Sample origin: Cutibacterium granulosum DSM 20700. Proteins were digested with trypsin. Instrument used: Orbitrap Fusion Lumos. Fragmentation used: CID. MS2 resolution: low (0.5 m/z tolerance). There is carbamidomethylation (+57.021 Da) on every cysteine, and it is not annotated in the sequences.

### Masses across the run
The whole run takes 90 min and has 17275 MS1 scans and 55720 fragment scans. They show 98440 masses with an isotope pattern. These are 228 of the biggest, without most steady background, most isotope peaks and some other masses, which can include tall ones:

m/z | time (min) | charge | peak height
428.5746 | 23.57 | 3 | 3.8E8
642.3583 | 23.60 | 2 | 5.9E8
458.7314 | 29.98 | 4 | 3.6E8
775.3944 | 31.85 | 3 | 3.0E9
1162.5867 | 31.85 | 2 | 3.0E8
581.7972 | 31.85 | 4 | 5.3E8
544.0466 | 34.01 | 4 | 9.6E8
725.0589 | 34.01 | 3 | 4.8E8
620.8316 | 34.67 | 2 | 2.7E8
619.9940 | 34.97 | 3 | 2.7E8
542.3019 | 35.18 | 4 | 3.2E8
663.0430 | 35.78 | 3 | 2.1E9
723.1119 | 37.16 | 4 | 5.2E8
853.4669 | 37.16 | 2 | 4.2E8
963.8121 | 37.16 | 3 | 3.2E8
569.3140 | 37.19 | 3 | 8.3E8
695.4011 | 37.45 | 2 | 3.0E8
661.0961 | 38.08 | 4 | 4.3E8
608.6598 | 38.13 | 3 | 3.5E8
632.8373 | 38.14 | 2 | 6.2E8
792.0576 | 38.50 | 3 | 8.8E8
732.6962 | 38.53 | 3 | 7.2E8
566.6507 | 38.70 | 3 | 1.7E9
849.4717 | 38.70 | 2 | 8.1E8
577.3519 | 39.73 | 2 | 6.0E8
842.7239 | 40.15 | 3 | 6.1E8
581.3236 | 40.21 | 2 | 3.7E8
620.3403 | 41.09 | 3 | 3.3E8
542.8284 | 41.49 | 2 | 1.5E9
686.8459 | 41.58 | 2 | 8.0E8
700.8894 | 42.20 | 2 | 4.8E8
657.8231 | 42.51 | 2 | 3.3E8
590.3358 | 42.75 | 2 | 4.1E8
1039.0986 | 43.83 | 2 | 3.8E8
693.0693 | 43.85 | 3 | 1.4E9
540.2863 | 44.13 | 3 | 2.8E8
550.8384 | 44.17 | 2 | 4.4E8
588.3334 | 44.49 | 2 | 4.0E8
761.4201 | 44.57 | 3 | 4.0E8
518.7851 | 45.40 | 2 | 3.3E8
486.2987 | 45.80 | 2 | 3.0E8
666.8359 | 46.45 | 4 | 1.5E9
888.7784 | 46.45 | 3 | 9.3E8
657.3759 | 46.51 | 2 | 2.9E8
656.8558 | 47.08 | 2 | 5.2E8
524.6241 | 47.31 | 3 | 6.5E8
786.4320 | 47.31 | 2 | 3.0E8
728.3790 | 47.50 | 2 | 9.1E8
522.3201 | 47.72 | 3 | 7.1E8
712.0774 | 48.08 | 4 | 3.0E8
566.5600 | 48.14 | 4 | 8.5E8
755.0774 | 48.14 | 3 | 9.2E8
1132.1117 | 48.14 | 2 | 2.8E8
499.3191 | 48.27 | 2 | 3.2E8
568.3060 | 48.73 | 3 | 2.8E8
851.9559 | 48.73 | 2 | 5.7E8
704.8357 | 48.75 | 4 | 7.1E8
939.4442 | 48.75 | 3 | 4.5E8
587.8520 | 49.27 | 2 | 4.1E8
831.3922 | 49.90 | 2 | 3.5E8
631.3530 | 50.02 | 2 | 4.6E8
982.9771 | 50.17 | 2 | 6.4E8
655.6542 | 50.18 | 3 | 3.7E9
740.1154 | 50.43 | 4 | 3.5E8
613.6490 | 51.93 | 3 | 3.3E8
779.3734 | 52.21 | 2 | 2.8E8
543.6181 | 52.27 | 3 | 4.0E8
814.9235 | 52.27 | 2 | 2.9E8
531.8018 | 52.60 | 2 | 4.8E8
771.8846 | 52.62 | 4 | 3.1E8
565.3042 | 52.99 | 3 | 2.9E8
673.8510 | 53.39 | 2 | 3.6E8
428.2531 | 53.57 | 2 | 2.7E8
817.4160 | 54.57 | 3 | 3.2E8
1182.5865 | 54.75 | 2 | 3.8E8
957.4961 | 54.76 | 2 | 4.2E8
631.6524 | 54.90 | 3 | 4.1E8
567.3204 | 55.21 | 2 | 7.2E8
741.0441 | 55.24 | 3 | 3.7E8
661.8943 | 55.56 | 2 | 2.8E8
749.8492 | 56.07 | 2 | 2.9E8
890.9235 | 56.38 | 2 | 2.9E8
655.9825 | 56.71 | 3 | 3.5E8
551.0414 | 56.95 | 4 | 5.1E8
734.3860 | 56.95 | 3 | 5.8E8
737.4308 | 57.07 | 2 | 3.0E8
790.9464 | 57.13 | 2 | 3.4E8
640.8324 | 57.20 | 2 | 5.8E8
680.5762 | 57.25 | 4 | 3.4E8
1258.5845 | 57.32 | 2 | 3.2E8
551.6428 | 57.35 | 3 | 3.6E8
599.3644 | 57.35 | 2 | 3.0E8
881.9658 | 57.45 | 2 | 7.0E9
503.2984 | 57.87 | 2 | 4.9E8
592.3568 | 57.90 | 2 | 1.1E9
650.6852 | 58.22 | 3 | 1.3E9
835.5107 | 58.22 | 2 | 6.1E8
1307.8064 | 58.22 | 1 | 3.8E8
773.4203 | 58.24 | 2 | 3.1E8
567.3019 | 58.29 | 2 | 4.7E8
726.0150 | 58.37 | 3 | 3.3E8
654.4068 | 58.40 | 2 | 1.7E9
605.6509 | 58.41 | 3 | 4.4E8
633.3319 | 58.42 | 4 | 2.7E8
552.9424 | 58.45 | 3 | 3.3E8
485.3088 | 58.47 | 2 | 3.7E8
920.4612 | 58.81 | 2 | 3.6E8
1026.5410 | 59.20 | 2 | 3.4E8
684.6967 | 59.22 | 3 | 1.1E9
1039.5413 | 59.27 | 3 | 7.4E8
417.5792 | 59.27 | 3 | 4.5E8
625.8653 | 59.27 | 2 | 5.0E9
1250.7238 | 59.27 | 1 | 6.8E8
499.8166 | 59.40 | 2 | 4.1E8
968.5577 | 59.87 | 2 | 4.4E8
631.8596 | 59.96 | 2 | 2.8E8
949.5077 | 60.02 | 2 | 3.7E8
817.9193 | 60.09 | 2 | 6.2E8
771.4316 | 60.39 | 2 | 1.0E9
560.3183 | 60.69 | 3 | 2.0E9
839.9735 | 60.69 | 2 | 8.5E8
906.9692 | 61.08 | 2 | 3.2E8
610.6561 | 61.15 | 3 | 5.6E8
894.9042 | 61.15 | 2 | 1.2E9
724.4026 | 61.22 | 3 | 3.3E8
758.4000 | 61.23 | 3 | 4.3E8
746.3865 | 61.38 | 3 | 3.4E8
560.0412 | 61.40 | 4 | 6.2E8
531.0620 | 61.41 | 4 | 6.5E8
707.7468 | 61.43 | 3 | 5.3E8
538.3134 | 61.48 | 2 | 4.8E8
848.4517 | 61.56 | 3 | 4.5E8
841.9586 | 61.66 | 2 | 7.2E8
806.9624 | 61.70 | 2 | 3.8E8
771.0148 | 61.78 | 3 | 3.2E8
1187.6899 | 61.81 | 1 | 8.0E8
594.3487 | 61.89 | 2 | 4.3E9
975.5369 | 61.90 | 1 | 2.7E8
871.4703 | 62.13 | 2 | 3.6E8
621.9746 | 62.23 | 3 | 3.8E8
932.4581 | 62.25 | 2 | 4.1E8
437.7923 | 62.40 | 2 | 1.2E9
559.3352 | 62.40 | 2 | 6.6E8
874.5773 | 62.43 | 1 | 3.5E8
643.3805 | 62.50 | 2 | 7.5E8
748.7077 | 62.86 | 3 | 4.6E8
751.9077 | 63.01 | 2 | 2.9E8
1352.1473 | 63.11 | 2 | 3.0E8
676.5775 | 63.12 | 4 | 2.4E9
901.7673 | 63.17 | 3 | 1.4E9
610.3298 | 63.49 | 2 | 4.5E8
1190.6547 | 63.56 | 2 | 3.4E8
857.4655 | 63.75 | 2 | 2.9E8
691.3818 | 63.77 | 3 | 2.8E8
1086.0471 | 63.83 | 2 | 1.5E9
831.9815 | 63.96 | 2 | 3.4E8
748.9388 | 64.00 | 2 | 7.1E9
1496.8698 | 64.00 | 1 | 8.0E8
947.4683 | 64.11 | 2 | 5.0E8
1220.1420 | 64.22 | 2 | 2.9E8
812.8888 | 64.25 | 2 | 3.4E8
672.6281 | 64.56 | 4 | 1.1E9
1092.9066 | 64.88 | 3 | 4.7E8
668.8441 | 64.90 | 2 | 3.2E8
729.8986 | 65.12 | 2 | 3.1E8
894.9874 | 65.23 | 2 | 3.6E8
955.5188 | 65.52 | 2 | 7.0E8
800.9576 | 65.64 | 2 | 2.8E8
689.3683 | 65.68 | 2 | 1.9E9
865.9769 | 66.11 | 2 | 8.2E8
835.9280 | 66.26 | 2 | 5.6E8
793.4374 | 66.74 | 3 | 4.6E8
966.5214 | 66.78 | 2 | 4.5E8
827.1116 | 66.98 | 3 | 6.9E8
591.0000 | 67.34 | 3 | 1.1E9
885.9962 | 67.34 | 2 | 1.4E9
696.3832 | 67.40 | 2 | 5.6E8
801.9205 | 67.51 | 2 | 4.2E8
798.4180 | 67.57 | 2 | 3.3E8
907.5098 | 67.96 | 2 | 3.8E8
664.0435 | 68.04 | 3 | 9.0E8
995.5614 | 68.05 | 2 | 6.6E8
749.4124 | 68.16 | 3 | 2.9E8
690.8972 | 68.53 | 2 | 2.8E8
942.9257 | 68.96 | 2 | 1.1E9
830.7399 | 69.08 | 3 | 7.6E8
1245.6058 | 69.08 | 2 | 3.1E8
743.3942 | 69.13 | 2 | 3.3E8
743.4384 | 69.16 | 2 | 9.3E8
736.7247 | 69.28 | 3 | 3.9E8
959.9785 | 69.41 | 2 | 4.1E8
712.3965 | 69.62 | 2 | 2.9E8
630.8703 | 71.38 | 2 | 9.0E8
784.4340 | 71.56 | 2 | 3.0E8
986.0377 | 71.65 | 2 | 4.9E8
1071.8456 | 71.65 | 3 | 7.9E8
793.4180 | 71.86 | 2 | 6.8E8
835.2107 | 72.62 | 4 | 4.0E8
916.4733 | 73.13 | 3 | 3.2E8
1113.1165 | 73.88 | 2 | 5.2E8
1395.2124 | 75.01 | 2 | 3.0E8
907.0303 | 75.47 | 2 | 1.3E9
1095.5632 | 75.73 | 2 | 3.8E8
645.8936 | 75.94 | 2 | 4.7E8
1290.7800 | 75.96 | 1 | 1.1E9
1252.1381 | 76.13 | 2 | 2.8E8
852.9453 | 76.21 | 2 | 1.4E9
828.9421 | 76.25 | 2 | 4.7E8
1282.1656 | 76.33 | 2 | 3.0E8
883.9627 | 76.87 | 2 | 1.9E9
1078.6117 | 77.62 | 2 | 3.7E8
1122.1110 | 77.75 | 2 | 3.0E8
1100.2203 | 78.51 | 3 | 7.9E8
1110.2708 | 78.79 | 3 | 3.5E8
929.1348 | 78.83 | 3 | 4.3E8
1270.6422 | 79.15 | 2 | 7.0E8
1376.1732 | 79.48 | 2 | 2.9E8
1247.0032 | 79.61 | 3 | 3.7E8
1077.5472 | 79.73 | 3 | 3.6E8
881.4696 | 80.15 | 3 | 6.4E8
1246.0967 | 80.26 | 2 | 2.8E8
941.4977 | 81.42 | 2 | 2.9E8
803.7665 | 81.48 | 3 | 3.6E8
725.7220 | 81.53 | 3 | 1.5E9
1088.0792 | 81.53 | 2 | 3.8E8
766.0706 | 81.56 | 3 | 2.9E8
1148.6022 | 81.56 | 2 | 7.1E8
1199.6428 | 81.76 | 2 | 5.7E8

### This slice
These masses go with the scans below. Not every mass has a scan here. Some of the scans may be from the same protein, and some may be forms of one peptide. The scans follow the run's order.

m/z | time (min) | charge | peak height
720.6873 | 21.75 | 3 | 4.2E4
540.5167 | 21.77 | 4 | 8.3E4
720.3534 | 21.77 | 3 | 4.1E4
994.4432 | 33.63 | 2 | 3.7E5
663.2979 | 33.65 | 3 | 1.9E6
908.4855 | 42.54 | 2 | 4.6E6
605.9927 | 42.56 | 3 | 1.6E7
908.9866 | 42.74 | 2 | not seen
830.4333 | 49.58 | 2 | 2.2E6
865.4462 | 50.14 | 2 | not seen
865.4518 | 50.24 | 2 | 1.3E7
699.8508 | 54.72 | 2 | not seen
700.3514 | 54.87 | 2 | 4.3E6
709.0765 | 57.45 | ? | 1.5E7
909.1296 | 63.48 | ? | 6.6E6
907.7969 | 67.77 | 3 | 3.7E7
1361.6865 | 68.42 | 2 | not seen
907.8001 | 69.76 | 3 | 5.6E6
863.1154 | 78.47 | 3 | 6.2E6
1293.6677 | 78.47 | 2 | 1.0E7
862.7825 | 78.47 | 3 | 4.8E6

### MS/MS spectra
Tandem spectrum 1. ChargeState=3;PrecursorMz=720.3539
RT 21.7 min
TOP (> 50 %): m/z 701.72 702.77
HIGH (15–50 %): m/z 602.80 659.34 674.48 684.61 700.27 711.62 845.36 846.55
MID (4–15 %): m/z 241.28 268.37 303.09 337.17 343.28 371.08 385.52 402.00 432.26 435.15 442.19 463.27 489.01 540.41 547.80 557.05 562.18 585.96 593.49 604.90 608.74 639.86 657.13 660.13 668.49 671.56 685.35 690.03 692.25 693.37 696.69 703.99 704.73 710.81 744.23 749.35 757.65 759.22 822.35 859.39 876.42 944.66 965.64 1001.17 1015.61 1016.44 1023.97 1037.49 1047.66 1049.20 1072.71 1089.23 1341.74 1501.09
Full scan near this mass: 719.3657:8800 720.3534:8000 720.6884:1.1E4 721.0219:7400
Fragment annotation: y5 at 435.15 | y7 +HS at 659.34 | y9 +SV at 845.36 | y10 +V at 944.66 | y11 +A at 1015.61 | y12^2+ +P at 557.05 | y20^2+ at 1023.97 | b7 at 859.39 | b9 +TS at 1047.66 | b11^2+ +PA at 608.74 | b13^2+ +VS at 701.72 | y12-H2O^2+ at 547.80 | y9 13C at 846.55
Proposed peptides:
  LAEMREETSPAVSVHSSSGGK, strong

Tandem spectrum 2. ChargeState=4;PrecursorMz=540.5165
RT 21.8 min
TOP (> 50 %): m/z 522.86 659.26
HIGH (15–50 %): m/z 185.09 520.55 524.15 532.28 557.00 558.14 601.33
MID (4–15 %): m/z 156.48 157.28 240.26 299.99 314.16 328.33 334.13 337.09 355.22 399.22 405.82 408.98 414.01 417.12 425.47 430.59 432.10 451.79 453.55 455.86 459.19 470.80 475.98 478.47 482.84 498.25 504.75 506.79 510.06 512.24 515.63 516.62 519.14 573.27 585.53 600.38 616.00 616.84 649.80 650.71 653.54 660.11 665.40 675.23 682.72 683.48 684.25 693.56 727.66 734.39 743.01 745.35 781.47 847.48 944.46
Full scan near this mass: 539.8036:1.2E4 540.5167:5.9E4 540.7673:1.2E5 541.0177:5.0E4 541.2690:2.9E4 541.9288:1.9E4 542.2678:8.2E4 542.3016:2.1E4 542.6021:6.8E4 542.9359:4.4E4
Same neutral mass as scan 1, in a different charge state and at about the same time. Shared peaks include that scan's y7, y10 and y12^2+.
Fragment annotation: y7 at 659.26 | y10 +VSV at 944.46 | y12^2+ +PA at 557.00 | y13^2+ +S at 600.38 | y14^2+ +T at 650.71 | y16^3+ +EE at 520.55 | y18^3+ +MR at 616.00 | y20^3+ +AE at 682.72 | b2 +LA at 185.09 | b3 +E at 314.16 | b5 +MR at 601.33 | b9^2+ at 524.15 | y7 13C at 660.11
Proposed peptides:
  LAEMREETSPAVSVHSSSGGK, very strong

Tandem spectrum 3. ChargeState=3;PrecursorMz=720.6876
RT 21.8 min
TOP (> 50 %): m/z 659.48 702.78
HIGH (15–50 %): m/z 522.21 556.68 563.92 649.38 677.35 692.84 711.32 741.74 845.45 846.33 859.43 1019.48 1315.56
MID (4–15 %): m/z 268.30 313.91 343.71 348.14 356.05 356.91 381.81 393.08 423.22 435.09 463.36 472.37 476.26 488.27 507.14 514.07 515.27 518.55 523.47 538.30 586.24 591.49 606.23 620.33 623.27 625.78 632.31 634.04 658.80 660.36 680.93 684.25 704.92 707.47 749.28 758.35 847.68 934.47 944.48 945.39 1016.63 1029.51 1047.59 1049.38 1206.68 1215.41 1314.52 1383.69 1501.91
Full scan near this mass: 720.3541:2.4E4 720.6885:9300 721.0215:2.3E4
Fragment annotation: y4 at 348.14 | y5 +S at 435.09 | y6 +S at 522.21 | y7 +H at 659.48 | y8 +V at 758.35 | y9 +S at 845.45 | y9^2+ at 423.22 | y10 +V at 944.48 | y12^2+ +PA at 556.68 | b7 at 859.43 | b9 +TS at 1047.59 | b11 +PA at 1215.41 | b12 +V at 1314.52 | b18^3+ at 634.04 | y13-H2O^2+ at 591.49 | b9-H2O at 1029.51 | b10-H2O^2+ at 563.92 | b13-H2O at 1383.69 | a9 at 1019.48 | y7 13C at 660.36
Proposed peptides:
  LAEMREETSPAVSVHSSSGGK via the M+1 peak, very strong

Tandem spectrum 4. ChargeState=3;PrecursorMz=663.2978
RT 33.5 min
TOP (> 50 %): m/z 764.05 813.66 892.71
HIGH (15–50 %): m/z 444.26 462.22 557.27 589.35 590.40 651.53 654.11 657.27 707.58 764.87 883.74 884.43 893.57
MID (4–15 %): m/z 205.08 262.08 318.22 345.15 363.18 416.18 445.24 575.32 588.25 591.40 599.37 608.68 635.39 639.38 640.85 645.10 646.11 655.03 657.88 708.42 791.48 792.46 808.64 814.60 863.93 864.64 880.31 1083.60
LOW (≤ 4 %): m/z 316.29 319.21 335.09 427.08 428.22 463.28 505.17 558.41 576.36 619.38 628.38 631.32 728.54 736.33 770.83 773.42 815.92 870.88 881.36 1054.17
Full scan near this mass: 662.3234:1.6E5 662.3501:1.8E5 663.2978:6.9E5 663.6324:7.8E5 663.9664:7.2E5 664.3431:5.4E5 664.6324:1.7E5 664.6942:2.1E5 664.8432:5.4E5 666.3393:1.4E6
Fragment annotation: y5 at 505.17 | y10^2+ at 590.40 | y12^2+ +PH at 707.58 | y13^2+ +I at 764.05 | y14^2+ +V at 813.66 | y15^2+ +T at 863.93 | y16^2+ +G at 892.71 | b2 +GF at 205.08 | b3 +G at 262.08 | b4 +T at 363.18 | b5 +V at 462.22 | b6 +I at 575.32 | b4-H2O at 345.15 | b5-H2O at 444.26 | b6-H2O at 557.27 | b8-H2O at 791.48 | precursor-H2O^3+ at 657.27 | b5-H2O 13C at 445.24 | b5 13C at 463.28 | b6-H2O 13C at 558.41 | b6 13C at 576.36
Proposed peptides:
  GFGTVIPHPCQECSGEGR, strong

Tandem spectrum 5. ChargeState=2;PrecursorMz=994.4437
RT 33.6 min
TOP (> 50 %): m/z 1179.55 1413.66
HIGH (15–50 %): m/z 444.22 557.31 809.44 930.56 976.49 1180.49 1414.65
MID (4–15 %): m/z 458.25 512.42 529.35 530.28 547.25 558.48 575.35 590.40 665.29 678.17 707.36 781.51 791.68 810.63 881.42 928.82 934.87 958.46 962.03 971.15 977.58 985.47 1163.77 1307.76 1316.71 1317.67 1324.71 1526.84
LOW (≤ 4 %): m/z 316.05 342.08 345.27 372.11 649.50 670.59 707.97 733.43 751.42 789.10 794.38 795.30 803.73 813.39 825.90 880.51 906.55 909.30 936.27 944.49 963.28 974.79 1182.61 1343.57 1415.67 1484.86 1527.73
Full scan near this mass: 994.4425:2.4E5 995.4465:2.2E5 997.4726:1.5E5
Same neutral mass as scan 4, at another charge and at about the same time. Recurring here: that scan's b6, y10^2+ and y12^2+.
Fragment annotation: y6 at 665.29 | y7 +E at 794.38 | y10 +PCQ at 1179.55 | y10^2+ at 590.40 | y11 +H at 1316.71 | y12 +P at 1413.66 | y12^2+ at 707.36 | y13 +I at 1526.84 | b6 at 575.35 | b8 +PH at 809.44 | b9 +P at 906.55 | b4-H2O at 345.27 | b5-H2O at 444.22 | b6-H2O at 557.31 | b8-H2O at 791.68 | a8 at 781.51 | precursor-H2O^2+ at 985.47 | b6-H2O 13C at 558.48 | b8 13C at 810.63 | y10 13C at 1180.49 | y11 13C at 1317.67 | y12 13C at 1414.65 | y13 13C at 1527.73
Proposed peptides:
  GFGTVIPHPCQECSGEGR, strong

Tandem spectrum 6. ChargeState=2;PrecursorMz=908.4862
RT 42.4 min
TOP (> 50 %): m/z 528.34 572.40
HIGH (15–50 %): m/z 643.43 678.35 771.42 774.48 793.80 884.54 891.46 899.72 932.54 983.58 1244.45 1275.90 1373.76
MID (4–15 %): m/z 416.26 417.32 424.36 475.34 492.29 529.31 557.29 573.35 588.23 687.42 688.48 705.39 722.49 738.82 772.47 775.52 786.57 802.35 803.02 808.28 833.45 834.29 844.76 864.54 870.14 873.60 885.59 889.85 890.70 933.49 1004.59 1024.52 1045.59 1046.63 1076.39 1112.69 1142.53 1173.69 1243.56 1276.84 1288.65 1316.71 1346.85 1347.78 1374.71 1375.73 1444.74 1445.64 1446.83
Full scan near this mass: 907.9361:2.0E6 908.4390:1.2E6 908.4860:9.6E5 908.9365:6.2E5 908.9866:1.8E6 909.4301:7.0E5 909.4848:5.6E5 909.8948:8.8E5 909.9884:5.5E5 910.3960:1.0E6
Fragment annotation: y4 at 528.34 | y5 +D at 643.43 | y6 +Q at 771.42 | y7 +L at 884.54 | y8 +V at 983.58 | y8^2+ at 492.29 | y9 +E at 1112.69 | y10 +Y at 1275.90 | y11 +A at 1346.85 | b7 at 833.45 | b8 +V at 932.54 | b9 +L at 1045.59 | b10 +Q at 1173.69 | b11 +D at 1288.65 | b6-NH3 at 687.42 | precursor-H2O^2+ at 899.72 | y4 13C at 529.31 | y6 13C at 772.47 | y7 13C at 885.59 | b8 13C at 933.49 | b9 13C at 1046.63 | y10 13C at 1276.84 | y11 13C at 1347.78
Proposed peptides:
  LVQEAYEVLQDPQKR, very strong

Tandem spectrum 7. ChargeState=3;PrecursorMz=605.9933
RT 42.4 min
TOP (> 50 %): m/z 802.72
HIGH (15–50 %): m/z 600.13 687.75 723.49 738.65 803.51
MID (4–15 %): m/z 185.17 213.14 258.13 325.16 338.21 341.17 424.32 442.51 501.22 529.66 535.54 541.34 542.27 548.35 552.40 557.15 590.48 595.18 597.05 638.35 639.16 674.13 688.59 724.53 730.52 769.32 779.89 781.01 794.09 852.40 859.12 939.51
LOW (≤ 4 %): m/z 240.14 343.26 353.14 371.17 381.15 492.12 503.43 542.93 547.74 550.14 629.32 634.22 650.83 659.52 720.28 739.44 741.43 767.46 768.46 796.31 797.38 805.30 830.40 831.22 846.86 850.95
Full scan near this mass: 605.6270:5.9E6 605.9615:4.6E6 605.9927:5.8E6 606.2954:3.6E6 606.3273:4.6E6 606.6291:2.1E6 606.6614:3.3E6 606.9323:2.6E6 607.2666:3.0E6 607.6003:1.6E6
Fragment annotation: y10^2+ at 638.35 | y11^2+ +A at 674.13 | y12^2+ +E at 738.65 | y13^2+ +Q at 802.72 | y13^3+ at 535.54 | b2 +LV at 213.14 | b3 +Q at 341.17 | b5 +EA at 541.34 | a2 at 185.17 | precursor-H2O^3+ at 600.13
Proposed peptides:
  LVQEAYEVLQDPQKR, very strong

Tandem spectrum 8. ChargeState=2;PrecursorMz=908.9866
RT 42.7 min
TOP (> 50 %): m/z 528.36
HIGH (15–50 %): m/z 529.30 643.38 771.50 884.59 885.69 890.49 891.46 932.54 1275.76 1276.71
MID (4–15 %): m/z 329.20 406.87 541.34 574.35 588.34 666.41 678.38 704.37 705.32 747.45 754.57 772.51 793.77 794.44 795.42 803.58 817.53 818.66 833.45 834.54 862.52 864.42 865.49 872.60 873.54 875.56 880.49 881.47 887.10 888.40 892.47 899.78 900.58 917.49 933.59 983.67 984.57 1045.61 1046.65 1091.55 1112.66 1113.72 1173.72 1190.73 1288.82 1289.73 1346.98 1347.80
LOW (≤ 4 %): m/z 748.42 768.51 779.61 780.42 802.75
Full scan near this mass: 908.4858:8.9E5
Fragment annotation: y4 at 528.36 | y5 +D at 643.38 | y6 +Q at 771.50 | y7 +L at 884.59 | y8 +V at 983.67 | y9 +E at 1112.66 | y10 +Y at 1275.76 | b5 at 541.34 | b6 +Y at 704.37 | b7 +E at 833.45 | b8 +V at 932.54 | b9 +L at 1045.61 | b10 +Q at 1173.72 | b11 +D at 1288.82 | y4 13C at 529.30 | y6 13C at 772.51 | b8 13C at 933.59 | b9 13C at 1046.65 | y9 13C at 1113.72 | b11 13C at 1289.73
Proposed peptides:
  LVQEAYEVLQDPQKR via the M+1 peak, very strong

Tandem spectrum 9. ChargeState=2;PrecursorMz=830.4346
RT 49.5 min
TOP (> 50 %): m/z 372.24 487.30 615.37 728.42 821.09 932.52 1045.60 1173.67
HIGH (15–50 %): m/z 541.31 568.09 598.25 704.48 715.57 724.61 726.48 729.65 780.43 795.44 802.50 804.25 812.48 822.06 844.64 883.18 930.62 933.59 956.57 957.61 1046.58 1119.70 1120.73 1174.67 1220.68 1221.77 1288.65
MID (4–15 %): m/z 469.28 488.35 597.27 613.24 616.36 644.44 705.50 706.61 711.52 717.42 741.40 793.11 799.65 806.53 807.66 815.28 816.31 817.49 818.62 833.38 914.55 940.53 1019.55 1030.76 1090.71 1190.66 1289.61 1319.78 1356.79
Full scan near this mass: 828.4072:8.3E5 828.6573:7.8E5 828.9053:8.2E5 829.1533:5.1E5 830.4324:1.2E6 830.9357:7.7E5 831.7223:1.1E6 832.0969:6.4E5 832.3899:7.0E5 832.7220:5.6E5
Relative to scan 6, this peptide measures about 156.10 Da lighter. Shared peaks include that scan's b7, b8, b9, b10 and b11. Shifted by that mass: that scan's y4 to 372.24 (y3 here), y5 to 487.30 (y4 here), y6 to 615.37 (y5 here), y7 to 728.42 (y6 here), y9 to 956.57 (y8 here).
Fragment annotation: y3 +PQK at 372.24 | y4 +D at 487.30 | y5 +Q at 615.37 | y6 +L at 728.42 | y8 +EV at 956.57 | y9 +Y at 1119.70 | y10 +A at 1190.66 | y11 +E at 1319.78 | y12^2+ +Q at 724.61 | b5 at 541.31 | b6 +Y at 704.48 | b7 +E at 833.38 | b8 +V at 932.52 | b9 +L at 1045.60 | b10 +Q at 1173.67 | b11 +D at 1288.65 | y4-H2O at 469.28 | b8-H2O at 914.55 | precursor-H2O^2+ at 821.09 | y4 13C at 488.35 | y5 13C at 616.36 | b6 13C at 705.50 | b8 13C at 933.59 | y8 13C at 957.61 | b9 13C at 1046.58 | y9 13C at 1120.73 | b10 13C at 1174.67 | b11 13C at 1289.61
Proposed peptides:
  LVQEAYEVLQDPQK, very strong

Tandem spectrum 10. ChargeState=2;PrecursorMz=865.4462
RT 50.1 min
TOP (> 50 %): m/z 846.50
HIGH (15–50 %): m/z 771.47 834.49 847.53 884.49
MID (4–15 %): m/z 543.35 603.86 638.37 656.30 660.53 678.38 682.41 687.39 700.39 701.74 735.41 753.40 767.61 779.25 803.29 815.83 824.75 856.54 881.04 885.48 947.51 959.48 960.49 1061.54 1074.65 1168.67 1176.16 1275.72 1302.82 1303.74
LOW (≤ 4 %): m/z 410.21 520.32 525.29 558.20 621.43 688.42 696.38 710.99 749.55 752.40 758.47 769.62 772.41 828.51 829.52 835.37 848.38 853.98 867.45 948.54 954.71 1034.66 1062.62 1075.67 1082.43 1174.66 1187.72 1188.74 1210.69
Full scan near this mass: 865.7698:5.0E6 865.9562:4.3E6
Fragment annotation: y5 at 520.32 | y6 +T at 621.43 | y7 +G at 678.38 | y8 +A at 749.55 | y9 +P at 846.50 | y10 +I at 959.48 | y11 +D at 1074.65 | y12 +L at 1187.72 | y13 +D at 1302.82 | b6 at 543.35 | b8 +LD at 771.47 | b9 +I at 884.49 | b13 at 1210.69 | y9-H2O at 828.51 | b5-H2O at 410.21 | b6-H2O at 525.29 | b7-H2O at 638.37 | b8-H2O at 753.40 | b11-H2O at 1034.66 | b8 13C at 772.41 | y9 13C at 847.53 | b9 13C at 885.48 | y10 13C at 960.49 | y11 13C at 1075.67 | y13 13C at 1303.74
Proposed peptides:
  ALGSVDLDIPAGTQSGTK, strong

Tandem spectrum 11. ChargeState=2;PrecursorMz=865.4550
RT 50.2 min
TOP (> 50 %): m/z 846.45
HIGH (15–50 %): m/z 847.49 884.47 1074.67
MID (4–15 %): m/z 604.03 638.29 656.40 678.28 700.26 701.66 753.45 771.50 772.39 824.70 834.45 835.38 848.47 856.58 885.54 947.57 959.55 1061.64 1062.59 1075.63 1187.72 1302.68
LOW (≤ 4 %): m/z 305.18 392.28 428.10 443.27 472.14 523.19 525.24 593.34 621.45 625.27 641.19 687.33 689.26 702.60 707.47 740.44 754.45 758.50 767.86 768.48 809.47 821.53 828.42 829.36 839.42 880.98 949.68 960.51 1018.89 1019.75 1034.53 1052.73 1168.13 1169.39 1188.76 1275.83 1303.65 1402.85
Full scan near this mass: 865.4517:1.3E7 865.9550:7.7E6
Same precursor as scan 10 and at about the same time. Shared peaks include scan 10's b9, y6, y7, y9, y10, y11, y12 and y13.
Fragment annotation: y3 +GTK at 305.18 | y4 +S at 392.28 | y6 +TQ at 621.45 | y7 +G at 678.28 | y9 +PA at 846.45 | y10 +I at 959.55 | y11 +D at 1074.67 | y12 +L at 1187.72 | y13 +D at 1302.68 | b7 at 656.40 | b8 +D at 771.50 | b9 +I at 884.47 | b11 +PA at 1052.73 | y9-H2O at 828.42 | b6-H2O at 525.24 | b7-H2O at 638.29 | b8-H2O at 753.45 | b11-H2O at 1034.53 | precursor-H2O^2+ at 856.58 | b8-H2O 13C at 754.45 | b8 13C at 772.39 | y9 13C at 847.49 | b9 13C at 885.54 | y10 13C at 960.51 | y11 13C at 1075.63 | y12 13C at 1188.76 | y13 13C at 1303.65
Proposed peptides:
  ALGSVDLDIPAGTQSGTK, very strong

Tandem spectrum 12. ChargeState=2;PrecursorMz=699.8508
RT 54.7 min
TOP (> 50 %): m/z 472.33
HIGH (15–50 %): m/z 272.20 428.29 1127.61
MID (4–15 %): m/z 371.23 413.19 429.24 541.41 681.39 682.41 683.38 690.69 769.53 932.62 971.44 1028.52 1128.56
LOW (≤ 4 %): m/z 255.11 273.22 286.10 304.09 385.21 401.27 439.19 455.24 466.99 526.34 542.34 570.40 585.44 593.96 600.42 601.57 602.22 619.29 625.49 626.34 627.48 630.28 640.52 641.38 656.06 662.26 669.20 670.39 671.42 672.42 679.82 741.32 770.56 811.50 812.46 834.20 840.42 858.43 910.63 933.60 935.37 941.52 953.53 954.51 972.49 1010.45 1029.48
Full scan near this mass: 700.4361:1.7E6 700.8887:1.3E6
Fragment annotation: y2 +PR at 272.20 | y3 +V at 371.23 | y4 +G at 428.29 | y5 +L at 541.41 | y7 +EV at 769.53 | y8 +Y at 932.62 | b3 +STD at 304.09 | b5 +YY at 630.28 | b7 +EV at 858.43 | b8 +L at 971.44 | b9 +G at 1028.52 | b10 +V at 1127.61 | b3-H2O at 286.10 | b6-H2O at 741.32 | b7-H2O at 840.42 | b8-H2O at 953.53 | b9-H2O at 1010.45 | a4 at 439.19 | y4 13C at 429.24 | y5 13C at 542.34 | y7 13C at 770.56 | y8 13C at 933.60 | b8 13C at 972.49 | b9 13C at 1029.48 | b10 13C at 1128.56
Proposed peptides:
  STDYYEVLGVPR, very strong

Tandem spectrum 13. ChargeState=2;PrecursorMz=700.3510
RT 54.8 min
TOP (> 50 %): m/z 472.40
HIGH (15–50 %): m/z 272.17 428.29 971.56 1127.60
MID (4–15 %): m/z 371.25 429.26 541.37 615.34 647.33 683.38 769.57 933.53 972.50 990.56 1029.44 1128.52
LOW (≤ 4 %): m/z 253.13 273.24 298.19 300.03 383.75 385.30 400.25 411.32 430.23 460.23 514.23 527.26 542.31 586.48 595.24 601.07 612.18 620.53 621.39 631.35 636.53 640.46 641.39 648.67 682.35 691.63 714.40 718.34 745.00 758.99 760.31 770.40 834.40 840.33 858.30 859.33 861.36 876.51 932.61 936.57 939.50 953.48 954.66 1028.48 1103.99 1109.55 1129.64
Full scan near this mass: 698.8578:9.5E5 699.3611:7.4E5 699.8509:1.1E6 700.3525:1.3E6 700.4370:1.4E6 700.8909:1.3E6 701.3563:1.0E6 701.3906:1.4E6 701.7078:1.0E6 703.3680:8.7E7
Fragment annotation: y2 +PR at 272.17 | y3 +V at 371.25 | y4 +G at 428.29 | y5 +L at 541.37 | y6 +V at 640.46 | y7 +E at 769.57 | y8 +Y at 932.61 | b7 at 858.30 | b8 +L at 971.56 | b9 +G at 1028.48 | b10 +V at 1127.60 | y4-NH3 at 411.32 | b7-H2O at 840.33 | b8-H2O at 953.48 | b10-H2O at 1109.55 | y4 13C at 429.26 | y5 13C at 542.31 | y7 13C at 770.40 | b7 13C at 859.33 | b8-H2O 13C at 954.66 | b8 13C at 972.50 | b10 13C at 1128.52
Proposed peptides:
  STDYYEVLGVPR via the M+1 peak, very strong

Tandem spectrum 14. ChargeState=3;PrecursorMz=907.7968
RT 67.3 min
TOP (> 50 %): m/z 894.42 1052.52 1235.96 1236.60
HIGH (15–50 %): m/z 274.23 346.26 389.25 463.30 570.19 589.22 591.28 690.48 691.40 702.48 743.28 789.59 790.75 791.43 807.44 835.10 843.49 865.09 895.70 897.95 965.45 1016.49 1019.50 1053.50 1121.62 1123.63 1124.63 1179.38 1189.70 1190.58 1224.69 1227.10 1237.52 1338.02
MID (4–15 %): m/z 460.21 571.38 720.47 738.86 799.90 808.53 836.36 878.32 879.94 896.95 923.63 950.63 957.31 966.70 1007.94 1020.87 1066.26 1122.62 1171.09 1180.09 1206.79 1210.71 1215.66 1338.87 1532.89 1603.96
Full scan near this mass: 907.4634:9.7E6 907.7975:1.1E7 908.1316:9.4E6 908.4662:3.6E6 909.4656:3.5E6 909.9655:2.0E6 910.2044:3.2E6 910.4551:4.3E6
Fragment annotation: y2 +VR at 274.23 | y3 +D at 389.25 | y4 +A at 460.21 | y5 +E at 589.22 | y6 +M at 720.47 | y7 +S at 807.44 | y8 +S at 894.42 | y9 +A at 965.45 | y10 +S at 1052.52 | y11 +A at 1123.63 | y12 +L at 1236.60 | y19^2+ at 966.70 | y23^2+ at 1179.38 | y24^2+ +L at 1235.96 | b4 at 463.30 | b5 +Q at 591.28 | b6 +V at 690.48 | b7 +V at 789.59 | b9 +DD at 1019.50 | b11 +VA at 1189.70 | b14^2+ +GHT at 743.28 | b15^2+ +L at 799.90 | b16^2+ +A at 835.10 | b6 13C at 691.40 | y7 13C at 808.53 | y10 13C at 1053.50 | y11 13C at 1124.63 | b11 13C at 1190.58 | y12 13C at 1237.52
Proposed peptides:
  HILVQVVDDVAGHTLASASSMEADVR via the M+1 peak, strong

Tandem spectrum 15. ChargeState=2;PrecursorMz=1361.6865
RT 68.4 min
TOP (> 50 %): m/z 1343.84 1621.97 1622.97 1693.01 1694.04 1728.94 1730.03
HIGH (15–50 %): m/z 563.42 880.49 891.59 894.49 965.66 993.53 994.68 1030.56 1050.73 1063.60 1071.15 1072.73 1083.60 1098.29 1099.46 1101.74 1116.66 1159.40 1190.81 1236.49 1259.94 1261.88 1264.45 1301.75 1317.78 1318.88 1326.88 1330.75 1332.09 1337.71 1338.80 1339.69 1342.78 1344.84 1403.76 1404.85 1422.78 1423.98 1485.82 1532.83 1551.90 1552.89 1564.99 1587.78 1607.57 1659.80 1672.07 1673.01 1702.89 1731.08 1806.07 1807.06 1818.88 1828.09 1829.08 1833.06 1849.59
Fragment annotation: y9 at 1063.60 | y13 at 1403.76 | y17 at 1672.07 | y18 +G at 1728.94 | y19 +V at 1828.09 | b18 at 1659.80 | b14-H2O at 1301.75 | y17 13C at 1673.01
Proposed peptides:
  IHLESQ(deam)GEVGPGGGPAGDLYVELTVAR, very weak

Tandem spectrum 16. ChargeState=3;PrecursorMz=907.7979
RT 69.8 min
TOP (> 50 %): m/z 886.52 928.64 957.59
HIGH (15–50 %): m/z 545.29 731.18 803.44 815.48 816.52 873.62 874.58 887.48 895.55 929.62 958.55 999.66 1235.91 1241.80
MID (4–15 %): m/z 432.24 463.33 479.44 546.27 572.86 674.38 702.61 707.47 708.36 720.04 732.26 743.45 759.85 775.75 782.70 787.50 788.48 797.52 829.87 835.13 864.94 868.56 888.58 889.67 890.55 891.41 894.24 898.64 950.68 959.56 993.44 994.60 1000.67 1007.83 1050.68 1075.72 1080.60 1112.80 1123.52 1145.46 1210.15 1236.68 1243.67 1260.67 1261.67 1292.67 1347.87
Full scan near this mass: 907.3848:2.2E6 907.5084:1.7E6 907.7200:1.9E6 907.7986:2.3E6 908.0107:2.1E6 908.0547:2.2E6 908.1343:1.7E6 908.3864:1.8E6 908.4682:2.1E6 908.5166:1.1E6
Fragment annotation: y7 at 787.50 | y8 +Y at 950.68 | y13^2+ at 702.61 | y14^2+ +G at 731.18 | y15^2+ +G at 759.85 | y18^2+ +GPG at 864.94 | y21^2+ +GEV at 1007.83 | b8 at 894.24 | b9 +V at 993.44 | b10 +G at 1050.68 | b13 +PGG at 1261.67 | b18^2+ at 829.87 | b19^2+ +L at 886.52 | b6 or b15^2+ at 708.36 | y11 or y25^2+ at 1235.91
Proposed peptides:
  IHLESQGEVGPGGGPAGDLYVELTVAR, strong

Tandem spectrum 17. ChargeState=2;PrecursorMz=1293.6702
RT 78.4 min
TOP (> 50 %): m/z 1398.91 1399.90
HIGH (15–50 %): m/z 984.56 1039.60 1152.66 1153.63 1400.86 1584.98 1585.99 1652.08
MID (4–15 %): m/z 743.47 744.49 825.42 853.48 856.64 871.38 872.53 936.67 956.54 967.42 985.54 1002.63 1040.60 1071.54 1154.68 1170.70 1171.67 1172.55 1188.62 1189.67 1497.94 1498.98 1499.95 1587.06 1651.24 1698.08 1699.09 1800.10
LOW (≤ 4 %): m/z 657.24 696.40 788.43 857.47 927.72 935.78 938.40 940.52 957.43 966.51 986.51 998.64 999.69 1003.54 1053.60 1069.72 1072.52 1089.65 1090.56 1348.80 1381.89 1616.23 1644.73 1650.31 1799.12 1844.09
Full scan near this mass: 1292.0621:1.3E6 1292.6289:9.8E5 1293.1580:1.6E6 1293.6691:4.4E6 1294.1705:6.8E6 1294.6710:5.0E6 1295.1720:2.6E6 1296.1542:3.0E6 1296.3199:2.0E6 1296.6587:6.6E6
Fragment annotation: y7 at 743.47 | y8 +L at 856.64 | y9 +A at 927.72 | y10 +A at 998.64 | y11 +A at 1069.72 | y14 +PMT at 1398.91 | y15 +V at 1497.94 | y16 +S at 1584.98 | y17 +I at 1698.08 | y18 +T at 1799.12 | b6 at 657.24 | b7 +M at 788.43 | b9 +TI at 1002.63 | b10 +S at 1089.65 | b11 +V at 1188.62 | b18 at 1844.09 | y14-NH3 at 1381.89 | b8-H2O at 871.38 | b9-H2O at 984.56 | b10-H2O at 1071.54 | y12 or b11-H2O at 1170.70 | y7 13C at 744.49 | y8 13C at 857.47 | b9 13C at 1003.54 | y14 13C at 1399.90 | y16 13C at 1585.99 | y17 13C at 1699.09 | y18 13C at 1800.10
Proposed peptides:
  N(deam)GQNLEMTISVPMTAAALGTTIPVR, weak
  NGQN(deam)LEMTISVPMTAAALGTTIPVR, very weak
  NGQ(deam)NLEMTISVPMTAAALGTTIPVR, very weak

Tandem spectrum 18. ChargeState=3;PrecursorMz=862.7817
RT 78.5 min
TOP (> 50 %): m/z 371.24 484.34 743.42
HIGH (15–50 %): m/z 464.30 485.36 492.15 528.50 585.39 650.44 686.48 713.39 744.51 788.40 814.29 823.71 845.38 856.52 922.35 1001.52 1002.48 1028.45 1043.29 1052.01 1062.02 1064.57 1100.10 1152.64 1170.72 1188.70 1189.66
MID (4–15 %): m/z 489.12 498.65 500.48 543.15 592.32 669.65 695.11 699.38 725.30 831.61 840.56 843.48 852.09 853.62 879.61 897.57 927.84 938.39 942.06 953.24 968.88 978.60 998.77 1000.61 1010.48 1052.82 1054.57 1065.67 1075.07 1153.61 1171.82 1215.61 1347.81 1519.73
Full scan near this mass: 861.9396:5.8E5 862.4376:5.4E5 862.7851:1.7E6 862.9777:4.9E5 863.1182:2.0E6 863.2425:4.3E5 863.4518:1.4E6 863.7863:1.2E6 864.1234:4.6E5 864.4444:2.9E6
Fragment annotation: y3 +PVR at 371.24 | y4 +I at 484.34 | y5 +T at 585.39 | y6 +T at 686.48 | y7 +G at 743.42 | y8 +L at 856.52 | y9^2+ +A at 464.30 | y12 +TAA at 1170.72 | b7 at 788.40 | b11 at 1188.70 | b20^2+ at 1001.52 | b21^2+ +T at 1052.01 | b19-H2O^2+ at 942.06 | b21-H2O^2+ at 1043.29 | y4 13C at 485.36 | y7 13C at 744.51 | y12 13C at 1171.82 | b11 13C at 1189.66
Proposed peptides:
  N(deam)GQNLEMTISVPMTAAALGTTIPVR, moderate
  NGQN(deam)LEMTISVPMTAAALGTTIPVR, very weak
  NGQ(deam)NLEMTISVPMTAAALGTTIPVR, very weak

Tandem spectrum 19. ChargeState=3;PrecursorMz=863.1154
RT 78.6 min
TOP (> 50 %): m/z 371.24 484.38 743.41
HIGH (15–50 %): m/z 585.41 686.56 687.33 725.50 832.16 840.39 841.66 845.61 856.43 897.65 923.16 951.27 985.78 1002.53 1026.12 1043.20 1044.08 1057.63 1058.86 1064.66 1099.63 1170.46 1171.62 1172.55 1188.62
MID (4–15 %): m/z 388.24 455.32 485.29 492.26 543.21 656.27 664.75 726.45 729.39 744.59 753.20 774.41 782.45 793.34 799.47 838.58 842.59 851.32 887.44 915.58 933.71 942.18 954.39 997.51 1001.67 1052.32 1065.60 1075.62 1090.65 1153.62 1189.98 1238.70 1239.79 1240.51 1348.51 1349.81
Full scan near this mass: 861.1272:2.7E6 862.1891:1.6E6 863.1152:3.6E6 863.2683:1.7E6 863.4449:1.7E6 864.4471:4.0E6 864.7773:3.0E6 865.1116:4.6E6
Fragment annotation: y3 +PVR at 371.24 | y4 +I at 484.38 | y5 +T at 585.41 | y6 +T at 686.56 | y7 +G at 743.41 | b9 at 1002.53 | b11 +SV at 1188.62 | b19^2+ at 951.27 | b20^2+ +T at 1001.67 | b21^2+ +T at 1052.32 | y7-H2O at 725.50 | y8-H2O at 838.58 | b19-H2O^2+ at 942.18 | b21-H2O^2+ at 1043.20 | b22-H2O^2+ at 1099.63 | y4 13C at 485.29 | y7 13C at 744.59
Proposed peptides:
  N(deam)GQNLEMTISVPMTAAALGTTIPVR via the M+1 peak, moderate
  N(deam)GQN(deam)LEMTISVPMTAAALGTTIPVR, very weak
  N(deam)GQ(deam)NLEMTISVPMTAAALGTTIPVR, very weak

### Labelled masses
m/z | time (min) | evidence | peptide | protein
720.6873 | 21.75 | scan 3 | LAEMREETSPAVSVHSSSGGK via the M+1 peak | dnaJ
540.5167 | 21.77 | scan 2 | LAEMREETSPAVSVHSSSGGK | dnaJ
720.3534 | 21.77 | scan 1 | LAEMREETSPAVSVHSSSGGK | dnaJ
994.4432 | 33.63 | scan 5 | GFGTVIPHPCQECSGEGR | dnaJ
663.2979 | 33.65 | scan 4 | GFGTVIPHPCQECSGEGR | dnaJ
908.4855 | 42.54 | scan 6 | LVQEAYEVLQDPQKR | dnaJ
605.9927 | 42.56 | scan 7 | LVQEAYEVLQDPQKR | dnaJ
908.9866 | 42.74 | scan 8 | LVQEAYEVLQDPQKR via the M+1 peak | dnaJ
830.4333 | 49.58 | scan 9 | LVQEAYEVLQDPQK | dnaJ
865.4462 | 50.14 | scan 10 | ALGSVDLDIPAGTQSGTK | dnaJ
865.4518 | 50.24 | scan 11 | ALGSVDLDIPAGTQSGTK | dnaJ
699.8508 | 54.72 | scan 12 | STDYYEVLGVPR | dnaJ
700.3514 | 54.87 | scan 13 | STDYYEVLGVPR via the M+1 peak | dnaJ
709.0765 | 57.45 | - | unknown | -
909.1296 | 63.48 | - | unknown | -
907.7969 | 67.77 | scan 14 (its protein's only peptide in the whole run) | HILVQVVDDVAGHTLASASSMEADVR via the M+1 peak | rplR (rests on one peptide)
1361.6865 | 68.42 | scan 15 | IHLESQ(deam)GEVGPGGGPAGDLYVELTVAR (only a guess) | dnaJ, if the peptide is right
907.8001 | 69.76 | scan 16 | IHLESQGEVGPGGGPAGDLYVELTVAR | dnaJ
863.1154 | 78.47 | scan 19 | N(deam)GQNLEMTISVPMTAAALGTTIPVR via the M+1 peak (modification uncertain) | dnaJ
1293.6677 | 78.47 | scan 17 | N(deam)GQNLEMTISVPMTAAALGTTIPVR (site uncertain) | dnaJ
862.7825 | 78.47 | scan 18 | N(deam)GQNLEMTISVPMTAAALGTTIPVR (site uncertain) | dnaJ

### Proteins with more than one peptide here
- Scans 1, 2, 3, 4, 5, 6, 7, 8, 9, 10, 11, 12, 13, 16, 17, 18 and 19: 8 peptides of Chaperone protein DnaJ (dnaJ, U1F3L4). These scans cover residues 2-13, 46-60, 192-209, 230-256, 263-287, 299-316 and 358-378 of its 390 residues. Scan 15 may belong here too.